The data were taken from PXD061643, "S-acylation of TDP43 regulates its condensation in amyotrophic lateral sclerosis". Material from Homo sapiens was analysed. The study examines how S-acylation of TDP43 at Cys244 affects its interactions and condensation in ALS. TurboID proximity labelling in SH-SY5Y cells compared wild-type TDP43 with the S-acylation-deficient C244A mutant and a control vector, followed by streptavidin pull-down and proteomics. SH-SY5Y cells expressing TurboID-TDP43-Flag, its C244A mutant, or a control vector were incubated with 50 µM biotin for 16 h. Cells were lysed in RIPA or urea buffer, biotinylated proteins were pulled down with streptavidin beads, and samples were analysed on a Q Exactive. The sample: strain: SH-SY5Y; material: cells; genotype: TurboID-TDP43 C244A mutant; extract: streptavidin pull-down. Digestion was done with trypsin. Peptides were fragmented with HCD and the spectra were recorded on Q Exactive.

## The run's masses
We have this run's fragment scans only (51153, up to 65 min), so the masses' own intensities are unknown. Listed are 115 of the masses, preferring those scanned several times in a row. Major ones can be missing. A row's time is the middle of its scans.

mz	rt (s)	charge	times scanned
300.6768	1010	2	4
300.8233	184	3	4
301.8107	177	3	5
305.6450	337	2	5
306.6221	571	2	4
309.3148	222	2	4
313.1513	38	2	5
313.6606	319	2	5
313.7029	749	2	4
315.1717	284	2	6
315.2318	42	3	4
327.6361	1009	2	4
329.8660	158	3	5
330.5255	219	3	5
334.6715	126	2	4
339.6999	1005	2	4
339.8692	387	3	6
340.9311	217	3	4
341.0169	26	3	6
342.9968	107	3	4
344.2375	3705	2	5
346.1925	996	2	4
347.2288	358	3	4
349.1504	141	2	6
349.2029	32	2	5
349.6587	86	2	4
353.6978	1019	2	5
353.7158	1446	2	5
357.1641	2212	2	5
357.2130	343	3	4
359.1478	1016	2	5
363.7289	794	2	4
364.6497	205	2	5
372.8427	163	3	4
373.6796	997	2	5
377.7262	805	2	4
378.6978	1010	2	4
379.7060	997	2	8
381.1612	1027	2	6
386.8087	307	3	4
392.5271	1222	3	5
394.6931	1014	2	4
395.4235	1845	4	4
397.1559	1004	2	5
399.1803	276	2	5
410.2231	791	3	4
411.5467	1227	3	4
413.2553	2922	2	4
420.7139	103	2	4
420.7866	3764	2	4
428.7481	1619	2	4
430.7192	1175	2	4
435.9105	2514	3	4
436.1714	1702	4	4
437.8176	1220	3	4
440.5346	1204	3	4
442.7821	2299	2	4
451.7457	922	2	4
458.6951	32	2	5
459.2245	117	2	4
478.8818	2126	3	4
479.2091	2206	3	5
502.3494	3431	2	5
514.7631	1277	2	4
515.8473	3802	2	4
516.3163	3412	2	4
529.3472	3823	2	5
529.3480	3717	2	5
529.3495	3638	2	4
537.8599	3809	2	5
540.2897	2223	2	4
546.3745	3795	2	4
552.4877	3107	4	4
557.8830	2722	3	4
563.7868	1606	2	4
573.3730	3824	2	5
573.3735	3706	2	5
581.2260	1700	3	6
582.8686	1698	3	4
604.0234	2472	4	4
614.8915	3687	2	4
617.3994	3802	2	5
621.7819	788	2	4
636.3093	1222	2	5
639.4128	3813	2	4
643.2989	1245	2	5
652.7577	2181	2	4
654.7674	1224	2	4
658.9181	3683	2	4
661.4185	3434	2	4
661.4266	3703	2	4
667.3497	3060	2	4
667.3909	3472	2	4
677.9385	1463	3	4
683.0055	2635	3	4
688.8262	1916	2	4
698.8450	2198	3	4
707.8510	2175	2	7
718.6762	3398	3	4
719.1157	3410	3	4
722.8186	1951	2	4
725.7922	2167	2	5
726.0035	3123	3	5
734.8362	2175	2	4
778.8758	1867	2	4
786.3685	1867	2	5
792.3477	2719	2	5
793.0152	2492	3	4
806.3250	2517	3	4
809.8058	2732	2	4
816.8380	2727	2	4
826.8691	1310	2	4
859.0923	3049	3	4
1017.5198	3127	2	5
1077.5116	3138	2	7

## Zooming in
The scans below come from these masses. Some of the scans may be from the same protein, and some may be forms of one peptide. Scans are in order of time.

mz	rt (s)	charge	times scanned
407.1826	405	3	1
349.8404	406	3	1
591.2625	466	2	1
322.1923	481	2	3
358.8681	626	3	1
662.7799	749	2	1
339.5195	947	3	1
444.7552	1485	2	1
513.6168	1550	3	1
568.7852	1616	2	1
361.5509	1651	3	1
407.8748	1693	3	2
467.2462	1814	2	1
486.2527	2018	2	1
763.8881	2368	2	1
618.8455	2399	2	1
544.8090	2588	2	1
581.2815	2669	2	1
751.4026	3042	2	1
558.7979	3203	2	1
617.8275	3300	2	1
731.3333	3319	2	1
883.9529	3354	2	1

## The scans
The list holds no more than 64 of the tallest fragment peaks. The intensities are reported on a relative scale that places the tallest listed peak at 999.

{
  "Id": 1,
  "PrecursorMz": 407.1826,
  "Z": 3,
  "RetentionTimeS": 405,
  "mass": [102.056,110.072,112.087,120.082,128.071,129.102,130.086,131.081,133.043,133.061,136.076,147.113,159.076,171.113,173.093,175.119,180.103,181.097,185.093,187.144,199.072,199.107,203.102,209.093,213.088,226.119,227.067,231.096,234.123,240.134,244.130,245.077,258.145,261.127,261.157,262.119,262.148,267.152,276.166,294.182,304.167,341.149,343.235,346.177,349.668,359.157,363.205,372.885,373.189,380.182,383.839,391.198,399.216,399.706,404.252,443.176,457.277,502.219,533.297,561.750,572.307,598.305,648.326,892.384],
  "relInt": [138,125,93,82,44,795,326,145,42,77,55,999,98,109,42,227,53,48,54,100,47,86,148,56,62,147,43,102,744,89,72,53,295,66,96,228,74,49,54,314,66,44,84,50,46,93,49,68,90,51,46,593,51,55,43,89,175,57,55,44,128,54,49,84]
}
Peptide: PTEDEDEKEK - 99%
Protein: Protein phosphatase 1G (PPM1G, O15355)
Fragment annotation:
imm. E 102.056
y1-H2O 129.102
y1-NH3 130.086
y1 147.113
a2 171.113
b2-H2O 181.097
b2 199.107
y2-H2O 258.145
y4 2+ 267.152
y8 3+ 341.149
y6-H2O 2+ 380.182
y3 404.252
b4 443.176
y8-H2O 2+ 502.219
y4 533.297
y9 2+ 561.750
y5 648.326
y7 892.384

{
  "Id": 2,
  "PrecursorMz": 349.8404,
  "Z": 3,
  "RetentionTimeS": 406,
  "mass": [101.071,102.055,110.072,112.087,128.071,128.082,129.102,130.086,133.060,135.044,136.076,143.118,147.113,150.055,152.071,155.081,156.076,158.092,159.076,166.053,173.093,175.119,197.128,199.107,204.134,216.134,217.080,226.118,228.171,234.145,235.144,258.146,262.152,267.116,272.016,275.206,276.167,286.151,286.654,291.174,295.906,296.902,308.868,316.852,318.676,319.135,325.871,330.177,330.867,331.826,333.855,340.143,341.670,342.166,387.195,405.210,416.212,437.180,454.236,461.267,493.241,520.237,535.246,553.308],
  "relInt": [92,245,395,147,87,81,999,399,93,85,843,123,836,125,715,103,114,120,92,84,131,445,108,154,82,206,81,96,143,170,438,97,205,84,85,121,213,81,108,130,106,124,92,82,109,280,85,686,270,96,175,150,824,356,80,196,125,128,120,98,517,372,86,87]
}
Peptide: KSEAPSGESR - 90%
Protein: Eukaryotic translation initiation factor 3 subunit C-like protein (EIF3CL, B5ME19) (or a close relative)
Fragment annotation:
imm. E 102.055
imm. R-NH3 112.087
y1-NH3 158.092
b3 2+ 173.093
y1 175.119
b2-NH3 199.107
b2 216.134
y2 262.152
b4 416.212
y5 535.246

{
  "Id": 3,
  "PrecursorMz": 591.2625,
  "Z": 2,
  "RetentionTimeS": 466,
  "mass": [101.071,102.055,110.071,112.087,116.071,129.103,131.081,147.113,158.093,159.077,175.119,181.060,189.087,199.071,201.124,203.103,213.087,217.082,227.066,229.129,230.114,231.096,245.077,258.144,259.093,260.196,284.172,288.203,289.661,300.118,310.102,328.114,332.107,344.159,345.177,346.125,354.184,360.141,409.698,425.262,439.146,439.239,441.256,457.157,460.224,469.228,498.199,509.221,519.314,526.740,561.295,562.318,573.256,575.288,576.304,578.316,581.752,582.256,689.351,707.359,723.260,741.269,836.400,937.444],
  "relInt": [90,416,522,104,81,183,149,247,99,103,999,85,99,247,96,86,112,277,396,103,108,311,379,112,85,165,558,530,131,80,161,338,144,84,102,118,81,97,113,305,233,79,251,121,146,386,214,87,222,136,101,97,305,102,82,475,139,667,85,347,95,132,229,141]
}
Peptide: EDTEEHH[+15.9949]LR - 70%; or another sequence or form - 30%
Protein: Heterogeneous nuclear ribonucleoprotein A1 (HNRNPA1, P09651) (or a close relative), if the peptide is right
Fragment annotation:
a1 102.055
imm. H 110.071
imm. R-NH3 112.087
y1-NH3 158.093
y1 175.119
internal TE-CO 203.103
internal TE-H2O 213.087
a2 217.082
b2-H2O 227.066
internal TE 231.096
b2 245.077
internal EE 259.093
y2 288.203
y4 2+ 289.661
b3-H2O 328.114
y5-H2O 2+ 345.177
b3 346.125
y5 2+ 354.184
internal TEE 360.141
y6-H2O 2+ 409.698
y3 441.256
b4-H2O 457.157
y7-H2O 2+ 460.224
y7 2+ 469.228
y8 2+ 526.740
y4-NH3 561.295
y4 578.316
p-H2O 2+ 582.256
y5-H2O 689.351
y5 707.359
b6-H2O 723.260
b6 741.269
y6 836.400
y7 937.444

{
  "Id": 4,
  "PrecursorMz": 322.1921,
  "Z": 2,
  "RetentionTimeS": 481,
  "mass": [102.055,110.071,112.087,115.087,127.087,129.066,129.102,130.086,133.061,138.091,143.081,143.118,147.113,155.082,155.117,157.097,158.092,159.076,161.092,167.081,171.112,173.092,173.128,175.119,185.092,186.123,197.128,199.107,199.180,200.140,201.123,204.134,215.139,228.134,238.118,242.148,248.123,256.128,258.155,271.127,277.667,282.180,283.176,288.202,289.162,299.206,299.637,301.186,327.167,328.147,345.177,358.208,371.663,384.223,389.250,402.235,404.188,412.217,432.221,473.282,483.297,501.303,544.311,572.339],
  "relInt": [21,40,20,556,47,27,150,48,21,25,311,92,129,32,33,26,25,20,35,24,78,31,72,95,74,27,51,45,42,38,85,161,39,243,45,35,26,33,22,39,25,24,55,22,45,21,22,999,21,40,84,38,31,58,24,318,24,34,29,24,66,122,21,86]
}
Peptide: AAVTPGK - 99%
Protein: Nucleolin (NCL, P19338)
Fragment annotation:
a2 115.087
internal PG-CO 127.087
y1-H2O 129.102
y1-NH3 130.086
b2 143.081
internal AV-CO 143.118
y1 147.113
internal PG 155.082
internal AV 171.112
internal VT-CO 173.128
y2-H2O 186.123
internal TP 199.107
internal VT 201.123
y2 204.134
internal TPG-H2O 238.118
b3 242.148
internal TPG 256.128
y6-H2O 2+ 277.667
y3-H2O 283.176
y3 301.186
y4-H2O 384.223
y4 402.235
y5-H2O 483.297
y5 501.303
y6 572.339

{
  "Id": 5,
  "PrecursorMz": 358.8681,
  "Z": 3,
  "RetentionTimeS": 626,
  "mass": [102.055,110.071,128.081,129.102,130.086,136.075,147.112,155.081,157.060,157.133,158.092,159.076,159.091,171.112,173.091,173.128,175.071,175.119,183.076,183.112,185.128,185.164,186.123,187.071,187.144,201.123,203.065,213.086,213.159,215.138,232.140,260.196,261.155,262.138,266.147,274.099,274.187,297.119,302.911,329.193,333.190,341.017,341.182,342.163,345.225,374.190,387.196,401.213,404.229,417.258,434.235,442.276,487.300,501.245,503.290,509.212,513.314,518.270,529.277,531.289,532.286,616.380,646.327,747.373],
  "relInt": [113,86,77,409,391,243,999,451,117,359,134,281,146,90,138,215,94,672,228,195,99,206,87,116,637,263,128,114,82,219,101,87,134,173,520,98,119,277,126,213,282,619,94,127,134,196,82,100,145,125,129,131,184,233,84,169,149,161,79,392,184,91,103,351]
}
Peptide: TIIQDKSGGR - 90%
Protein: Testis anion transporter 1 (SLC26A8, Q96RN1)
Fragment annotation:
y1-NH3 158.092
y1 175.119
a2 187.144
b2 215.138
y2 232.140
y7 2+ 374.190
y7 747.373

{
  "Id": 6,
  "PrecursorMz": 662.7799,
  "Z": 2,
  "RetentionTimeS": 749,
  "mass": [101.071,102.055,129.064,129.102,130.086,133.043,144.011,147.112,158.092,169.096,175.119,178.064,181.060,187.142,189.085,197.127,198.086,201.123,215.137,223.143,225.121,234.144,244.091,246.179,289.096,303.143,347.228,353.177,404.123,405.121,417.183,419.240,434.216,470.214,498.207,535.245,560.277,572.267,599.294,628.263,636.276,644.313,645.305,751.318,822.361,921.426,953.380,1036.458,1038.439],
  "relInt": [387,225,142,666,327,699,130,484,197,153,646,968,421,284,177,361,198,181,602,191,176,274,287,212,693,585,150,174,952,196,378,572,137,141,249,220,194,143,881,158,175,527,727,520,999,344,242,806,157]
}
Peptide: C[+57.0215]QDVASEC[+57.0215]EVK - 99%
Protein: Thioredoxin (TXN, P10599)
Fragment annotation:
imm. Q 101.071
imm. E 102.055
y1-H2O 129.102
y1-NH3 130.086
a1 133.043
y1 147.112
y2 246.179
b2 289.096
b3 404.123
y4 535.245
y6 751.318
y7 822.361
y8 921.426
y9 1036.458

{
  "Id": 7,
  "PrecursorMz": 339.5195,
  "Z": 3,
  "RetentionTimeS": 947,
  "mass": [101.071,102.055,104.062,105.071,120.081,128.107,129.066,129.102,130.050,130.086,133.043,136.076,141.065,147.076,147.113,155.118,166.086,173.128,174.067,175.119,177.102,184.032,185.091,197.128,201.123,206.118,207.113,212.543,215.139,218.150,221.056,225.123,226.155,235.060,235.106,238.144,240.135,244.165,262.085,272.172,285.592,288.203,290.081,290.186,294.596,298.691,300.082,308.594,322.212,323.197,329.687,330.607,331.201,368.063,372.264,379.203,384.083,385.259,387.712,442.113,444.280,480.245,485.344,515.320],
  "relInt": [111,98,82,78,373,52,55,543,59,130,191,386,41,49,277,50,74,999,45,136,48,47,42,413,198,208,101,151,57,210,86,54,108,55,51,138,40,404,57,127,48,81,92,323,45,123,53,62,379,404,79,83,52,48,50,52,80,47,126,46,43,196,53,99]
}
Peptide: ELC[+57.0215]ELKPK - 99%
Protein: Cysteine and histidine-rich domain-containing protein 1 (CHORDC1, Q9UHD1)
Fragment annotation:
a1 102.055
y1-H2O 129.102
y1-NH3 130.086
imm. C(cam) 133.043
y1 147.113
a2 215.139
b2-H2O 225.123
y2-H2O 226.155
y2 244.165
y5-H2O 2+ 298.691
y3 372.264
y6-NH3 2+ 379.203
y6 2+ 387.712
y4 485.344

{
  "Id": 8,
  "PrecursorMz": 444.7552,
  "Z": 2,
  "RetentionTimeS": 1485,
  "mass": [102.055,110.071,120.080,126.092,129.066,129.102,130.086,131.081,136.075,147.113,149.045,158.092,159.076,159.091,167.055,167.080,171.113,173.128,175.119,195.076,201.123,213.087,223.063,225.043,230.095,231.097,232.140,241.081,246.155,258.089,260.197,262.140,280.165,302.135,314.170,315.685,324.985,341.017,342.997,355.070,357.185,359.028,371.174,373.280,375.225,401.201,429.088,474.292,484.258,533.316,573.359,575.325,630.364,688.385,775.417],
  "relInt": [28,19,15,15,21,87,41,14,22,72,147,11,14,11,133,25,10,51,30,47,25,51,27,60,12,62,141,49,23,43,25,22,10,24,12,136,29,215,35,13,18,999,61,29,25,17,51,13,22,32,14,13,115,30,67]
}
Peptide: ISDVVLDK - 90%
Protein: Eukaryotic translation initiation factor 4 gamma 1 (EIF4G1, Q04637) (or a close relative)
Fragment annotation:
y1-H2O 129.102
y1-NH3 130.086
y1 147.113
a2 173.128
b2 201.123
y2 262.140
y3 375.225
y4 474.292
y5 573.359
y6 688.385
y7 775.417

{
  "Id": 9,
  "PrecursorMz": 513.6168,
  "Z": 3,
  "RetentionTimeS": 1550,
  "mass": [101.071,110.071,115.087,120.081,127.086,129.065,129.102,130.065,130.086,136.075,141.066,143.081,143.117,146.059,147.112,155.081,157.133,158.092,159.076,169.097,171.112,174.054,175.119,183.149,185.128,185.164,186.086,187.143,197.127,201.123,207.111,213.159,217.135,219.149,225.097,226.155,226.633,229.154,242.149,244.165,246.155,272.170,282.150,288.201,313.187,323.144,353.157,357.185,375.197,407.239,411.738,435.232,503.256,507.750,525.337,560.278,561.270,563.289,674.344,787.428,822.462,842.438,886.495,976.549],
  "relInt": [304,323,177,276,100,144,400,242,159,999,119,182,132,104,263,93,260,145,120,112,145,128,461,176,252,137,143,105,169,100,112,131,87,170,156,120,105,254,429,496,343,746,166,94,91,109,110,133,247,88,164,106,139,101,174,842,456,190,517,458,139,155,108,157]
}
Peptide: PLSHQPGPEAPALPK - 85%; or another sequence or form - 15%
Protein: Valine--tRNA ligase (VARS1, P26640)
Fragment annotation:
imm. Q 101.071
imm. H 110.071
y1-H2O 129.102
y1-NH3 130.086
y1 147.112
a2 183.149
y2-H2O 226.155
y2 244.165
b5 2+ 282.150
a4 407.239
y8 2+ 411.738
b4 435.232
b10 2+ 507.750
y5 525.337
b5 563.289
y8 822.462
y10 976.549

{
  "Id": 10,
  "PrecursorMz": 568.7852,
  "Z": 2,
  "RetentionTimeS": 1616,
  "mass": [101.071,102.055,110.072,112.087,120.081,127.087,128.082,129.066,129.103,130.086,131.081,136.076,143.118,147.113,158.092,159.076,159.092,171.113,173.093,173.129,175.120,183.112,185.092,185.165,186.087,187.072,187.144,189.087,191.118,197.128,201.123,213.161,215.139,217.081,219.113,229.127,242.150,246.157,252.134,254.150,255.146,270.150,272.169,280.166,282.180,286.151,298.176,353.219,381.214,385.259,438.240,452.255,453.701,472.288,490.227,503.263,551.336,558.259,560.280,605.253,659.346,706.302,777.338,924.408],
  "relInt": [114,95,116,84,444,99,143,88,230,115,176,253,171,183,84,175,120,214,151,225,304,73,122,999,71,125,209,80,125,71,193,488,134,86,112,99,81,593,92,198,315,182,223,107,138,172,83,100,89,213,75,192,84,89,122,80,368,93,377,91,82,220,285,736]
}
Peptide: IVFATDEDAR - 99%
Protein: RNA-binding protein 12 (RBM12, Q9NTZ6)
Fragment annotation:
imm. E 102.055
imm. R-NH3 112.087
imm. F 120.081
y1-NH3 158.092
internal DA-CO 159.076
internal AT 173.093
y1 175.120
a2 185.165
internal DA 187.072
internal TD-CO 189.087
internal FA-CO 191.118
b2 213.161
internal TD 217.081
internal FA 219.113
y2-NH3 229.127
y2 246.157
y8-H2O 2+ 453.701
y4 490.227
y5 605.253
y6 706.302
y7 777.338
y8 924.408

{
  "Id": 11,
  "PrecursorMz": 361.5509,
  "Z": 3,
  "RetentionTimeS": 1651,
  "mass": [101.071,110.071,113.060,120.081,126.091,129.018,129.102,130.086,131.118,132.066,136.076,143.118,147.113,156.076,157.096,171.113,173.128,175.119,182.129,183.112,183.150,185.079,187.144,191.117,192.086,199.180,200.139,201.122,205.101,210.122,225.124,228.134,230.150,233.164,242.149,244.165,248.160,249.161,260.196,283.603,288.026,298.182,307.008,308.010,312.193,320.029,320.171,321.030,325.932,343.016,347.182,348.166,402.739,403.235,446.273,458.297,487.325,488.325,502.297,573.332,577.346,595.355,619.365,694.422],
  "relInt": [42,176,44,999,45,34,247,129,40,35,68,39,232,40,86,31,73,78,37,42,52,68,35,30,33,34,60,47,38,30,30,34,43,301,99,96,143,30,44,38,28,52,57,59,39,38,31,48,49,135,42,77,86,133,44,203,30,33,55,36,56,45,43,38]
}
Peptide: FIQVHPITK - 99%
Protein: RNA-binding protein 12 (RBM12, Q9NTZ6)
Fragment annotation:
imm. Q 101.071
imm. H 110.071
imm. F 120.081
y1-H2O 129.102
y1-NH3 130.086
y1 147.113
internal QV-CO 200.139
internal QV 228.134
y2-H2O 230.150
a2 233.164
internal IQ 242.149
y2 248.160
y5 2+ 298.182
internal PIT 312.193
y7-H2O 2+ 402.739
y7-NH3 2+ 403.235
y4 458.297
y5-H2O 577.346
y5 595.355
y6 694.422

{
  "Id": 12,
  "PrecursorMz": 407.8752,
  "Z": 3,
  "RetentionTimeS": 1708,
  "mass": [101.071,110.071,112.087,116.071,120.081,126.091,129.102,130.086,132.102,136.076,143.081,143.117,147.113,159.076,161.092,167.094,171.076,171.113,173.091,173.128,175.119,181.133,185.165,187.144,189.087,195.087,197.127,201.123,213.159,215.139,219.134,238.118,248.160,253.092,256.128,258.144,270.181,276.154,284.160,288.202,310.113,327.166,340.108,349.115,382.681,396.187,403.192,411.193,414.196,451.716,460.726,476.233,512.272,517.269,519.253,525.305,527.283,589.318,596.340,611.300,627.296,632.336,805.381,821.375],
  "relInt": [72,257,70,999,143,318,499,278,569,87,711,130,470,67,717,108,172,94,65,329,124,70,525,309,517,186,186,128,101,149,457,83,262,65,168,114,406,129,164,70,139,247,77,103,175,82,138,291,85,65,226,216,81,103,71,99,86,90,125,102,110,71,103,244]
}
Peptide: TSIESWIEEK - 90%
Protein: Palmitoyltransferase ZDHHC6 (ZDHHC6, Q9H6R6)
Fragment annotation:
y1-H2O 129.102
y1-NH3 130.086
y1 147.113
a2 161.092
b2-H2O 171.076
b2 189.087
y2-H2O 258.144
y2 276.154
b3-H2O 284.160
y7-H2O 2+ 451.716
y7 2+ 460.726
y8 2+ 517.269
p 2+ 611.300

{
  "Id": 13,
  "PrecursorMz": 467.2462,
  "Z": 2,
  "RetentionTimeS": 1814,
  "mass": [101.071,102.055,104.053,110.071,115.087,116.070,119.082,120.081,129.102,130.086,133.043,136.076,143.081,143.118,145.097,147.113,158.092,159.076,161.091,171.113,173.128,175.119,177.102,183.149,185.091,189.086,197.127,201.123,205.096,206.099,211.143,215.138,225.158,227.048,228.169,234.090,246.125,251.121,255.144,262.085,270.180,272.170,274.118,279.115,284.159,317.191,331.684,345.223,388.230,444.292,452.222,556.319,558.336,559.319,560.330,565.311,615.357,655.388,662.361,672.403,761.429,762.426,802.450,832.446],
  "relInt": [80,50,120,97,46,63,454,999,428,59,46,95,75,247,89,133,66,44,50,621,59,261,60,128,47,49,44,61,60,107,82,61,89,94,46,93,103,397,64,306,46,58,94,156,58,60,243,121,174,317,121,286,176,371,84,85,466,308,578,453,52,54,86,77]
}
Peptide: TC[+57.0215]LDVGLR - 99%
Protein: Valine--tRNA ligase (VARS1, P26640)
Fragment annotation:
imm. C(cam) 133.043
y1-NH3 158.092
y1 175.119
a2 234.090
b2 262.085
internal VGL 270.180
y3 345.223
y4 444.292
y5 559.319
y6 672.403

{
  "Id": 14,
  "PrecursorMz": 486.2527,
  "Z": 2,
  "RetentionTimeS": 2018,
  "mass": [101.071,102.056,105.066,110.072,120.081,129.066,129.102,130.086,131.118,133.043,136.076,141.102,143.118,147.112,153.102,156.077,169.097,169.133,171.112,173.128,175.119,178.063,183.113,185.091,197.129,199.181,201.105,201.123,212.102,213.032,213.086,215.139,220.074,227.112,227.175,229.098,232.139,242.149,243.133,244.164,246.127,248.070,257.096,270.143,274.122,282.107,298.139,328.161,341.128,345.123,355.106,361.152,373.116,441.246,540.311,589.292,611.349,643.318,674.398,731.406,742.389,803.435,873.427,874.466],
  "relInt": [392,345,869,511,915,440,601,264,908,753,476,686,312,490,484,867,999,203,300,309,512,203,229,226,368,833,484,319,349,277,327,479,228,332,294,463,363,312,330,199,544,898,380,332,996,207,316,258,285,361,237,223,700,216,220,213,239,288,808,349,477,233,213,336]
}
Peptide: SC[+57.0215]LAVLTAH - 90%
Protein: Transducin beta-like protein 3 (TBL3, Q12788)
Fragment annotation:
imm. H 110.072
imm. C(cam) 133.043
y1 156.077
a2 220.074
y2 227.112
b2 248.070
y3 328.161
b3 361.152
y4 441.246
y5 540.311
y6 611.349

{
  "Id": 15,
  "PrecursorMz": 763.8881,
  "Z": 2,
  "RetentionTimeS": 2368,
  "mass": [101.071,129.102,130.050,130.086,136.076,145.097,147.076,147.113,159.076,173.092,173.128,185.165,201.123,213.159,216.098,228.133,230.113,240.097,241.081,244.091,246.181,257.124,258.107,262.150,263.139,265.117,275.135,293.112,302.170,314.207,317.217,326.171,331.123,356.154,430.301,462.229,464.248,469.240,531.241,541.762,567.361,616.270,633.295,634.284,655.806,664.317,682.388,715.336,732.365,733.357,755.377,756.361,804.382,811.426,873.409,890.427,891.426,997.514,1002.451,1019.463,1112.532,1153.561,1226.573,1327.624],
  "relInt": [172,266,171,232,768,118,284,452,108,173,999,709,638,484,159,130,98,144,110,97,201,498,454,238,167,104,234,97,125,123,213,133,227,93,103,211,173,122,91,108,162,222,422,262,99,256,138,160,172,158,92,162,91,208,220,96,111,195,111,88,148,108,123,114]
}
Peptide: SLTNNWEDHLAVK - 90%
Protein: Putative heat shock protein HSP 90-alpha A5 (HSP90AA5P, Q58FG0)
Fragment annotation:
y1-H2O 129.102
y1-NH3 130.086
y1 147.113
a2 173.128
b2 201.123
y2 246.181
b3 302.170
y3 317.217
y4 430.301
y5 567.361
y6 682.388
y7 811.426
y8 997.514

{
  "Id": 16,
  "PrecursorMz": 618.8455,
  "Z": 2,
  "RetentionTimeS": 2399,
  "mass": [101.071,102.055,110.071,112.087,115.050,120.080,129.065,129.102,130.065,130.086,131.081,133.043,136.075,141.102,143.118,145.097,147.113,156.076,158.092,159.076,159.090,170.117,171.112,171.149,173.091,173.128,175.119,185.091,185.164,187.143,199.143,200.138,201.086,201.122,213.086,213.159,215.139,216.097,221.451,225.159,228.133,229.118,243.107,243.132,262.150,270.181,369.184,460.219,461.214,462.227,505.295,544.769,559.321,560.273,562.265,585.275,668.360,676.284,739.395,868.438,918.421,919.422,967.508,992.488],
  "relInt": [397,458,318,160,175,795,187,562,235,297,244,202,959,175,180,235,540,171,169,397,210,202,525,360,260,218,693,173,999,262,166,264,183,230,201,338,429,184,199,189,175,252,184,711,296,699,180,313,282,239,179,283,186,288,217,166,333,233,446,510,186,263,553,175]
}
Peptide: LGVVEAYSGLTK - 99%
Protein: ATP-dependent RNA helicase A (DHX9, Q08211)
Fragment annotation:
imm. E 102.055
y1-H2O 129.102
y1-NH3 130.086
imm. Y 136.075
a2 143.118
y1 147.113
b2 171.112
b3 270.181
y5 505.295
y6 668.360
y7 739.395
y8 868.438
y9 967.508

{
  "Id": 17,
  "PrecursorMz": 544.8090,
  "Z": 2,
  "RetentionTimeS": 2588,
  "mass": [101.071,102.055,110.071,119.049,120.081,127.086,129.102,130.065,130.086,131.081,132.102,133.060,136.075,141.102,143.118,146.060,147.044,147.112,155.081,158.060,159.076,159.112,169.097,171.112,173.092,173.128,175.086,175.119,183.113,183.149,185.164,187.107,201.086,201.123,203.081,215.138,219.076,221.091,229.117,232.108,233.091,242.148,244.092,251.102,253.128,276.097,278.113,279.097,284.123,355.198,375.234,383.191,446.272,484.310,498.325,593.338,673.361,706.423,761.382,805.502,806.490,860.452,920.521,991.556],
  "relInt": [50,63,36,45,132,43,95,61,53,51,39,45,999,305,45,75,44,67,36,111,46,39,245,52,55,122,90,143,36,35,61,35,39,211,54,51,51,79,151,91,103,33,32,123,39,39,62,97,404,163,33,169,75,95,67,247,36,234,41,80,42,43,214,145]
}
Peptide: PADVIFATVR - 99%
Protein: DNA replication licensing factor MCM7 (MCM7, P33993)
Fragment annotation:
imm. F 120.081
a2 141.102
b2 169.097
y1 175.119
b3 284.123
a4 355.198
y3 375.234
b4 383.191
y4 446.272
y5 593.338
y6 706.423
y8 920.521
y9 991.556

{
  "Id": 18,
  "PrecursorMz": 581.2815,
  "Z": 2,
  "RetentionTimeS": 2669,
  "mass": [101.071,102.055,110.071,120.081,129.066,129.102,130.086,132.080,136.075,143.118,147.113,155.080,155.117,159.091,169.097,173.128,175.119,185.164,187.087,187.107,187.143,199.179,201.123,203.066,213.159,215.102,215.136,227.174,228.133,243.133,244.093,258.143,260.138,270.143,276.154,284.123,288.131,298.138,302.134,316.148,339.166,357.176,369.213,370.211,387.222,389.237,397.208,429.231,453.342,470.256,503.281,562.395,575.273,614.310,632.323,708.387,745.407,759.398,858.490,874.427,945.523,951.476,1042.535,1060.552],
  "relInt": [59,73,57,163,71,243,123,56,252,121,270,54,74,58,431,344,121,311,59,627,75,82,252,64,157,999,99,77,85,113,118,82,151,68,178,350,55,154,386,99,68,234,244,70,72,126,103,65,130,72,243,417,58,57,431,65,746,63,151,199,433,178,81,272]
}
Peptide: TWDALDLGDR - 55%; or another sequence or form - 45%
Protein: Glycylpeptide N-tetradecanoyltransferase 1 (NMT1, P30419), if the peptide is right
Fragment annotation:
imm. W 159.091
y1 175.119
a2 260.138
b2 288.131
y5 575.273
y7 759.398
y8 874.427

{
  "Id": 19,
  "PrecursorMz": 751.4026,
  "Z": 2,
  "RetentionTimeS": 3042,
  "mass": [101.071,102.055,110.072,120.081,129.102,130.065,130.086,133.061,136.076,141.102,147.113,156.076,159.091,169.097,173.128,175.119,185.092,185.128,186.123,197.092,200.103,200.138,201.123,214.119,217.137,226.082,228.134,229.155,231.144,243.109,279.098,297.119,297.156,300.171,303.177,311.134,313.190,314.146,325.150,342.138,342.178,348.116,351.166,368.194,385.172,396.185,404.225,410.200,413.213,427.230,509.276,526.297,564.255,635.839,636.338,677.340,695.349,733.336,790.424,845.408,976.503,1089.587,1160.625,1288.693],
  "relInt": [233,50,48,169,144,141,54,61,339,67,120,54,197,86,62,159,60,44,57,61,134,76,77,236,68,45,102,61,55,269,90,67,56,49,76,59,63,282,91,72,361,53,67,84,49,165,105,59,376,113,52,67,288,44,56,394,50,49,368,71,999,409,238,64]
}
Peptide: VNQAIWLLC[+57.0215]TGAR - 99%
Protein: Small ribosomal subunit protein uS7 (RPS5, P46782)
Fragment annotation:
imm. Q 101.071
imm. W 159.091
y1 175.119
internal AI 185.128
a2 186.123
b2-NH3 197.092
internal QA 200.103
b2 214.119
internal NQ 243.109
internal IW 300.171
y3 303.177
internal QAI 313.190
internal NQA 314.146
b3-NH3 325.150
b3 342.178
b4-NH3 396.185
y4 404.225
b4 413.213
internal NQAI 427.230
b5-NH3 509.276
b5 526.297
y5 564.255
y11-H2O 2+ 635.839
y11-NH3 2+ 636.338
y6 677.340
b6-NH3 695.349
y7 790.424
y8 976.503
y9 1089.587
y10 1160.625
y11 1288.693

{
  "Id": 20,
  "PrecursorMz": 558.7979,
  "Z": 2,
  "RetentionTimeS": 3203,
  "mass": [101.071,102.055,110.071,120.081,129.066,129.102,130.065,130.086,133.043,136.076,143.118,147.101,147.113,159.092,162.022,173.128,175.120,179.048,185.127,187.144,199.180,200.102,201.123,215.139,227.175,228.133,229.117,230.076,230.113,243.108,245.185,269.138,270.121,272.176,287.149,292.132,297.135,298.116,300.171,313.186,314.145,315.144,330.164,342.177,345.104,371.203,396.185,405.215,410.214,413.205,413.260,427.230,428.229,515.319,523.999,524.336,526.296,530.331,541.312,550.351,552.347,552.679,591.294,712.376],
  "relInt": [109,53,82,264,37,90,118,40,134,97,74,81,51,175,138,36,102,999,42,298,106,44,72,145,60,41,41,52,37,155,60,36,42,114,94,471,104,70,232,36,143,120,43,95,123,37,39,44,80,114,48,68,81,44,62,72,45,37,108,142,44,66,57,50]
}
Relative to scan 19, this peptide measures about 385.21 Da lighter. Shared peaks include scan 19's b3 and b5. Shifted by that mass: that scan's y5 to 179.048 (y1 here), y6 to 292.132 (y2 here), y7 to 405.215 (y3 here), y8 to 591.294 (y4 here).
Peptide: VNQAIWLLC[+57.0215] - 99%
Protein: Small ribosomal subunit protein uS7 (RPS5, P46782)
Fragment annotation:
imm. Q 101.071
imm. C(cam) 133.043
imm. W 159.092
y1 179.048
y2 292.132
internal QAI 313.186
internal NQA 314.145
b3 342.177
b4-NH3 396.185
y3 405.215
internal NQAI 427.230
b5 526.296
y4 591.294
b6 712.376

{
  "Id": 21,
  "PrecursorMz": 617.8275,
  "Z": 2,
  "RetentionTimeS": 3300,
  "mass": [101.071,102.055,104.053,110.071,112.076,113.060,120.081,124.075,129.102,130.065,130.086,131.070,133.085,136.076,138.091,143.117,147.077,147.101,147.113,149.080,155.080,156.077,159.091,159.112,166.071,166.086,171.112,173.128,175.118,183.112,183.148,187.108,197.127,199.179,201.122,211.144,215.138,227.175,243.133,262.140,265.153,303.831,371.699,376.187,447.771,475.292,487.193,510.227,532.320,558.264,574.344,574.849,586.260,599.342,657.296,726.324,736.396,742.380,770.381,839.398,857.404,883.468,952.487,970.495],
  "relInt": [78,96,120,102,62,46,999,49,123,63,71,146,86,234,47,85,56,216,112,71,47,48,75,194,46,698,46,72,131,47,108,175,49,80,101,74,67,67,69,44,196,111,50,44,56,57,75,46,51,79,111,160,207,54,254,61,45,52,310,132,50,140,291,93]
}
Peptide: FSDHVALLSVF - 99%
Protein: ATP-dependent RNA helicase A (DHX9, Q08211)
Fragment annotation:
imm. H 110.071
imm. F 120.081
internal VA-CO 143.117
internal SV-CO 159.112
y1 166.086
internal VA 171.112
internal LS-CO 173.128
internal LS-H2O 183.112
internal SV 187.108
internal LL-CO 199.179
internal LS 201.122
internal LL 227.175
y2 265.153
b4 487.193
a5 558.264
b5 586.260
b6 657.296
b7 770.381
b8 883.468
b9-H2O 952.487
b9 970.495

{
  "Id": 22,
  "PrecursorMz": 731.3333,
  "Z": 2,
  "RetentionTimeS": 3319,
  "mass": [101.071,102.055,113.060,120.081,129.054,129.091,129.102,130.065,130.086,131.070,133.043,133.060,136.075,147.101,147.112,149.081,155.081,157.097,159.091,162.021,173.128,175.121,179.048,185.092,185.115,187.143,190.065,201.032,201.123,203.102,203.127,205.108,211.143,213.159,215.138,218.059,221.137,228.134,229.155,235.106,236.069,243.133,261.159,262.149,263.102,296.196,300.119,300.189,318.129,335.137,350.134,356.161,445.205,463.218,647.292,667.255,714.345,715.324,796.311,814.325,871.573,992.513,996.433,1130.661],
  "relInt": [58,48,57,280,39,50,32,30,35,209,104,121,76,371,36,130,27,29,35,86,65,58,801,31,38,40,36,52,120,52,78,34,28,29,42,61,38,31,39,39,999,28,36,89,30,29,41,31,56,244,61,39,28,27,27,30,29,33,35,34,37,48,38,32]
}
Peptide: TTDFSDFLSIVGC[+57.0215] - 99%
Protein: Cysteine and histidine-rich domain-containing protein 1 (CHORDC1, Q9UHD1)
Fragment annotation:
imm. F 120.081
internal VG-CO 129.102
imm. C(cam) 133.043
internal VG 157.097
internal LS-CO 173.128
y1 179.048
b2-H2O 185.092
internal LS 201.123
b2 203.102
internal IV 213.159
y2-H2O 218.059
internal FS 235.106
y2 236.069
internal FL 261.159
internal DF 263.102
b3-H2O 300.119
internal SIV 300.189
b3 318.129
y3 335.137
internal DFS 350.134
internal SDFL 463.218
b6 667.255
b7-H2O 796.311
b7 814.325
b9-H2O 996.433

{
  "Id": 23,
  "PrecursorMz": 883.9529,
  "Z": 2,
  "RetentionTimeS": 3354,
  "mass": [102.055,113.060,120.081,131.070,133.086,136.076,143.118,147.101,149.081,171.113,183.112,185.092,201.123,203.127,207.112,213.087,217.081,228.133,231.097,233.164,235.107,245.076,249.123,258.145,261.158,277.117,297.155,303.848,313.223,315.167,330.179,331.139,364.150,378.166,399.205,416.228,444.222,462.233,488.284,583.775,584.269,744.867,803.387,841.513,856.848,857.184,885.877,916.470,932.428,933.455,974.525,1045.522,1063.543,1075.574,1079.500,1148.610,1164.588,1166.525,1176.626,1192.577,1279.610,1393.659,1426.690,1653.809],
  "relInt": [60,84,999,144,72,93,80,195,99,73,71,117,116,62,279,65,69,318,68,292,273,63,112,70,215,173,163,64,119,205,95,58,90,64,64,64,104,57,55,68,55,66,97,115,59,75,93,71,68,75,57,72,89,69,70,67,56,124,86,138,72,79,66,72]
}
Peptide: LFIGGLSFETTD[-18.0106]ESLR - 25%; or LFIGGLSFETTDES[-18.0106]LR - 15%; or LFIGGLSFET[-18.0106]TDESLR - 15%; or LFIGGLSFETTDE[-18.0106]SLR - 15%; or another sequence or form - 30%
The peaks do not settle the modification site.
Protein: Heterogeneous nuclear ribonucleoprotein A1 (HNRNPA1, P09651) (or a close relative), if the peptide is right
Fragment annotation, taking the likeliest candidate:
imm. E 102.055
imm. F 120.081
internal IGG 228.133
a2 233.164
internal GLS 258.145
b2 261.158
internal GGLS 315.167
internal SFE 364.150
internal FET 378.166
b5 488.284
y10 2+ 583.775
y5-NH3 584.269
y14-H2O 2+ 744.867
y7 803.387
y8 932.428
y9 1079.500
b11-H2O 1148.610
y10 1166.525
y11 1279.610
y13 1393.659
y15 1653.809

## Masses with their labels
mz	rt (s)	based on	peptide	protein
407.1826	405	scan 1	PTEDEDEKEK	PPM1G
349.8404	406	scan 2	KSEAPSGESR	EIF3CL (or a close relative)
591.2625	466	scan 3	EDTEEHH[+15.9949]LR (uncertain)	HNRNPA1 (or a close relative), if the peptide is right
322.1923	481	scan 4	AAVTPGK	NCL
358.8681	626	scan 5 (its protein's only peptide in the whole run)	TIIQDKSGGR	SLC26A8 (rests on one peptide)
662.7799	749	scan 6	C[+57.0215]QDVASEC[+57.0215]EVK	TXN
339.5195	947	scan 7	ELC[+57.0215]ELKPK	CHORDC1
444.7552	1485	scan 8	ISDVVLDK	EIF4G1 (or a close relative)
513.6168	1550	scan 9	PLSHQPGPEAPALPK	VARS1
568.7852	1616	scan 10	IVFATDEDAR	RBM12
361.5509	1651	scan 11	FIQVHPITK	RBM12
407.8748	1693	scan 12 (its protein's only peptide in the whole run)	TSIESWIEEK	ZDHHC6 (rests on one peptide)
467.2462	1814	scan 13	TC[+57.0215]LDVGLR	VARS1
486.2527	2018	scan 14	SC[+57.0215]LAVLTAH	TBL3
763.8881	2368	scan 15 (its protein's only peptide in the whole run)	SLTNNWEDHLAVK	HSP90AA5P (rests on one peptide)
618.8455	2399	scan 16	LGVVEAYSGLTK	DHX9
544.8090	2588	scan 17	PADVIFATVR	MCM7
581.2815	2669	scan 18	TWDALDLGDR (uncertain)	NMT1, if the peptide is right
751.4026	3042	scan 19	VNQAIWLLC[+57.0215]TGAR	RPS5
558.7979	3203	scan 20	VNQAIWLLC[+57.0215]	RPS5
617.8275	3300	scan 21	FSDHVALLSVF	DHX9
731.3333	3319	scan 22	TTDFSDFLSIVGC[+57.0215]	CHORDC1
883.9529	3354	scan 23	LFIGGLSFETTD[-18.0106]ESLR (only a guess)	HNRNPA1 (or a close relative), if the peptide is right

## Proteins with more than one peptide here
- Scans 7 and 22: 2 peptides of Cysteine and histidine-rich domain-containing protein 1 (CHORDC1, Q9UHD1). These scans cover residues 47-59 and 84-91 of its 332 residues.
- Scans 9 and 13: 2 peptides of Valine--tRNA ligase (VARS1, P26640). These scans cover residues 215-229 and 1051-1058 of its 1264 residues.
- Scans 10 and 11: 2 peptides of RNA-binding protein 12 (RBM12, Q9NTZ6). These scans cover residues 45-54 and 499-507 of its 932 residues.
- Scans 16 and 21: 2 peptides of ATP-dependent RNA helicase A (DHX9, Q08211). These scans cover residues 253-264 and 912-922 of its 1270 residues.
- Scans 19 and 20: 2 peptides of Small ribosomal subunit protein uS7 (RPS5, P46782). These scans cover residues 147-159 of its 204 residues.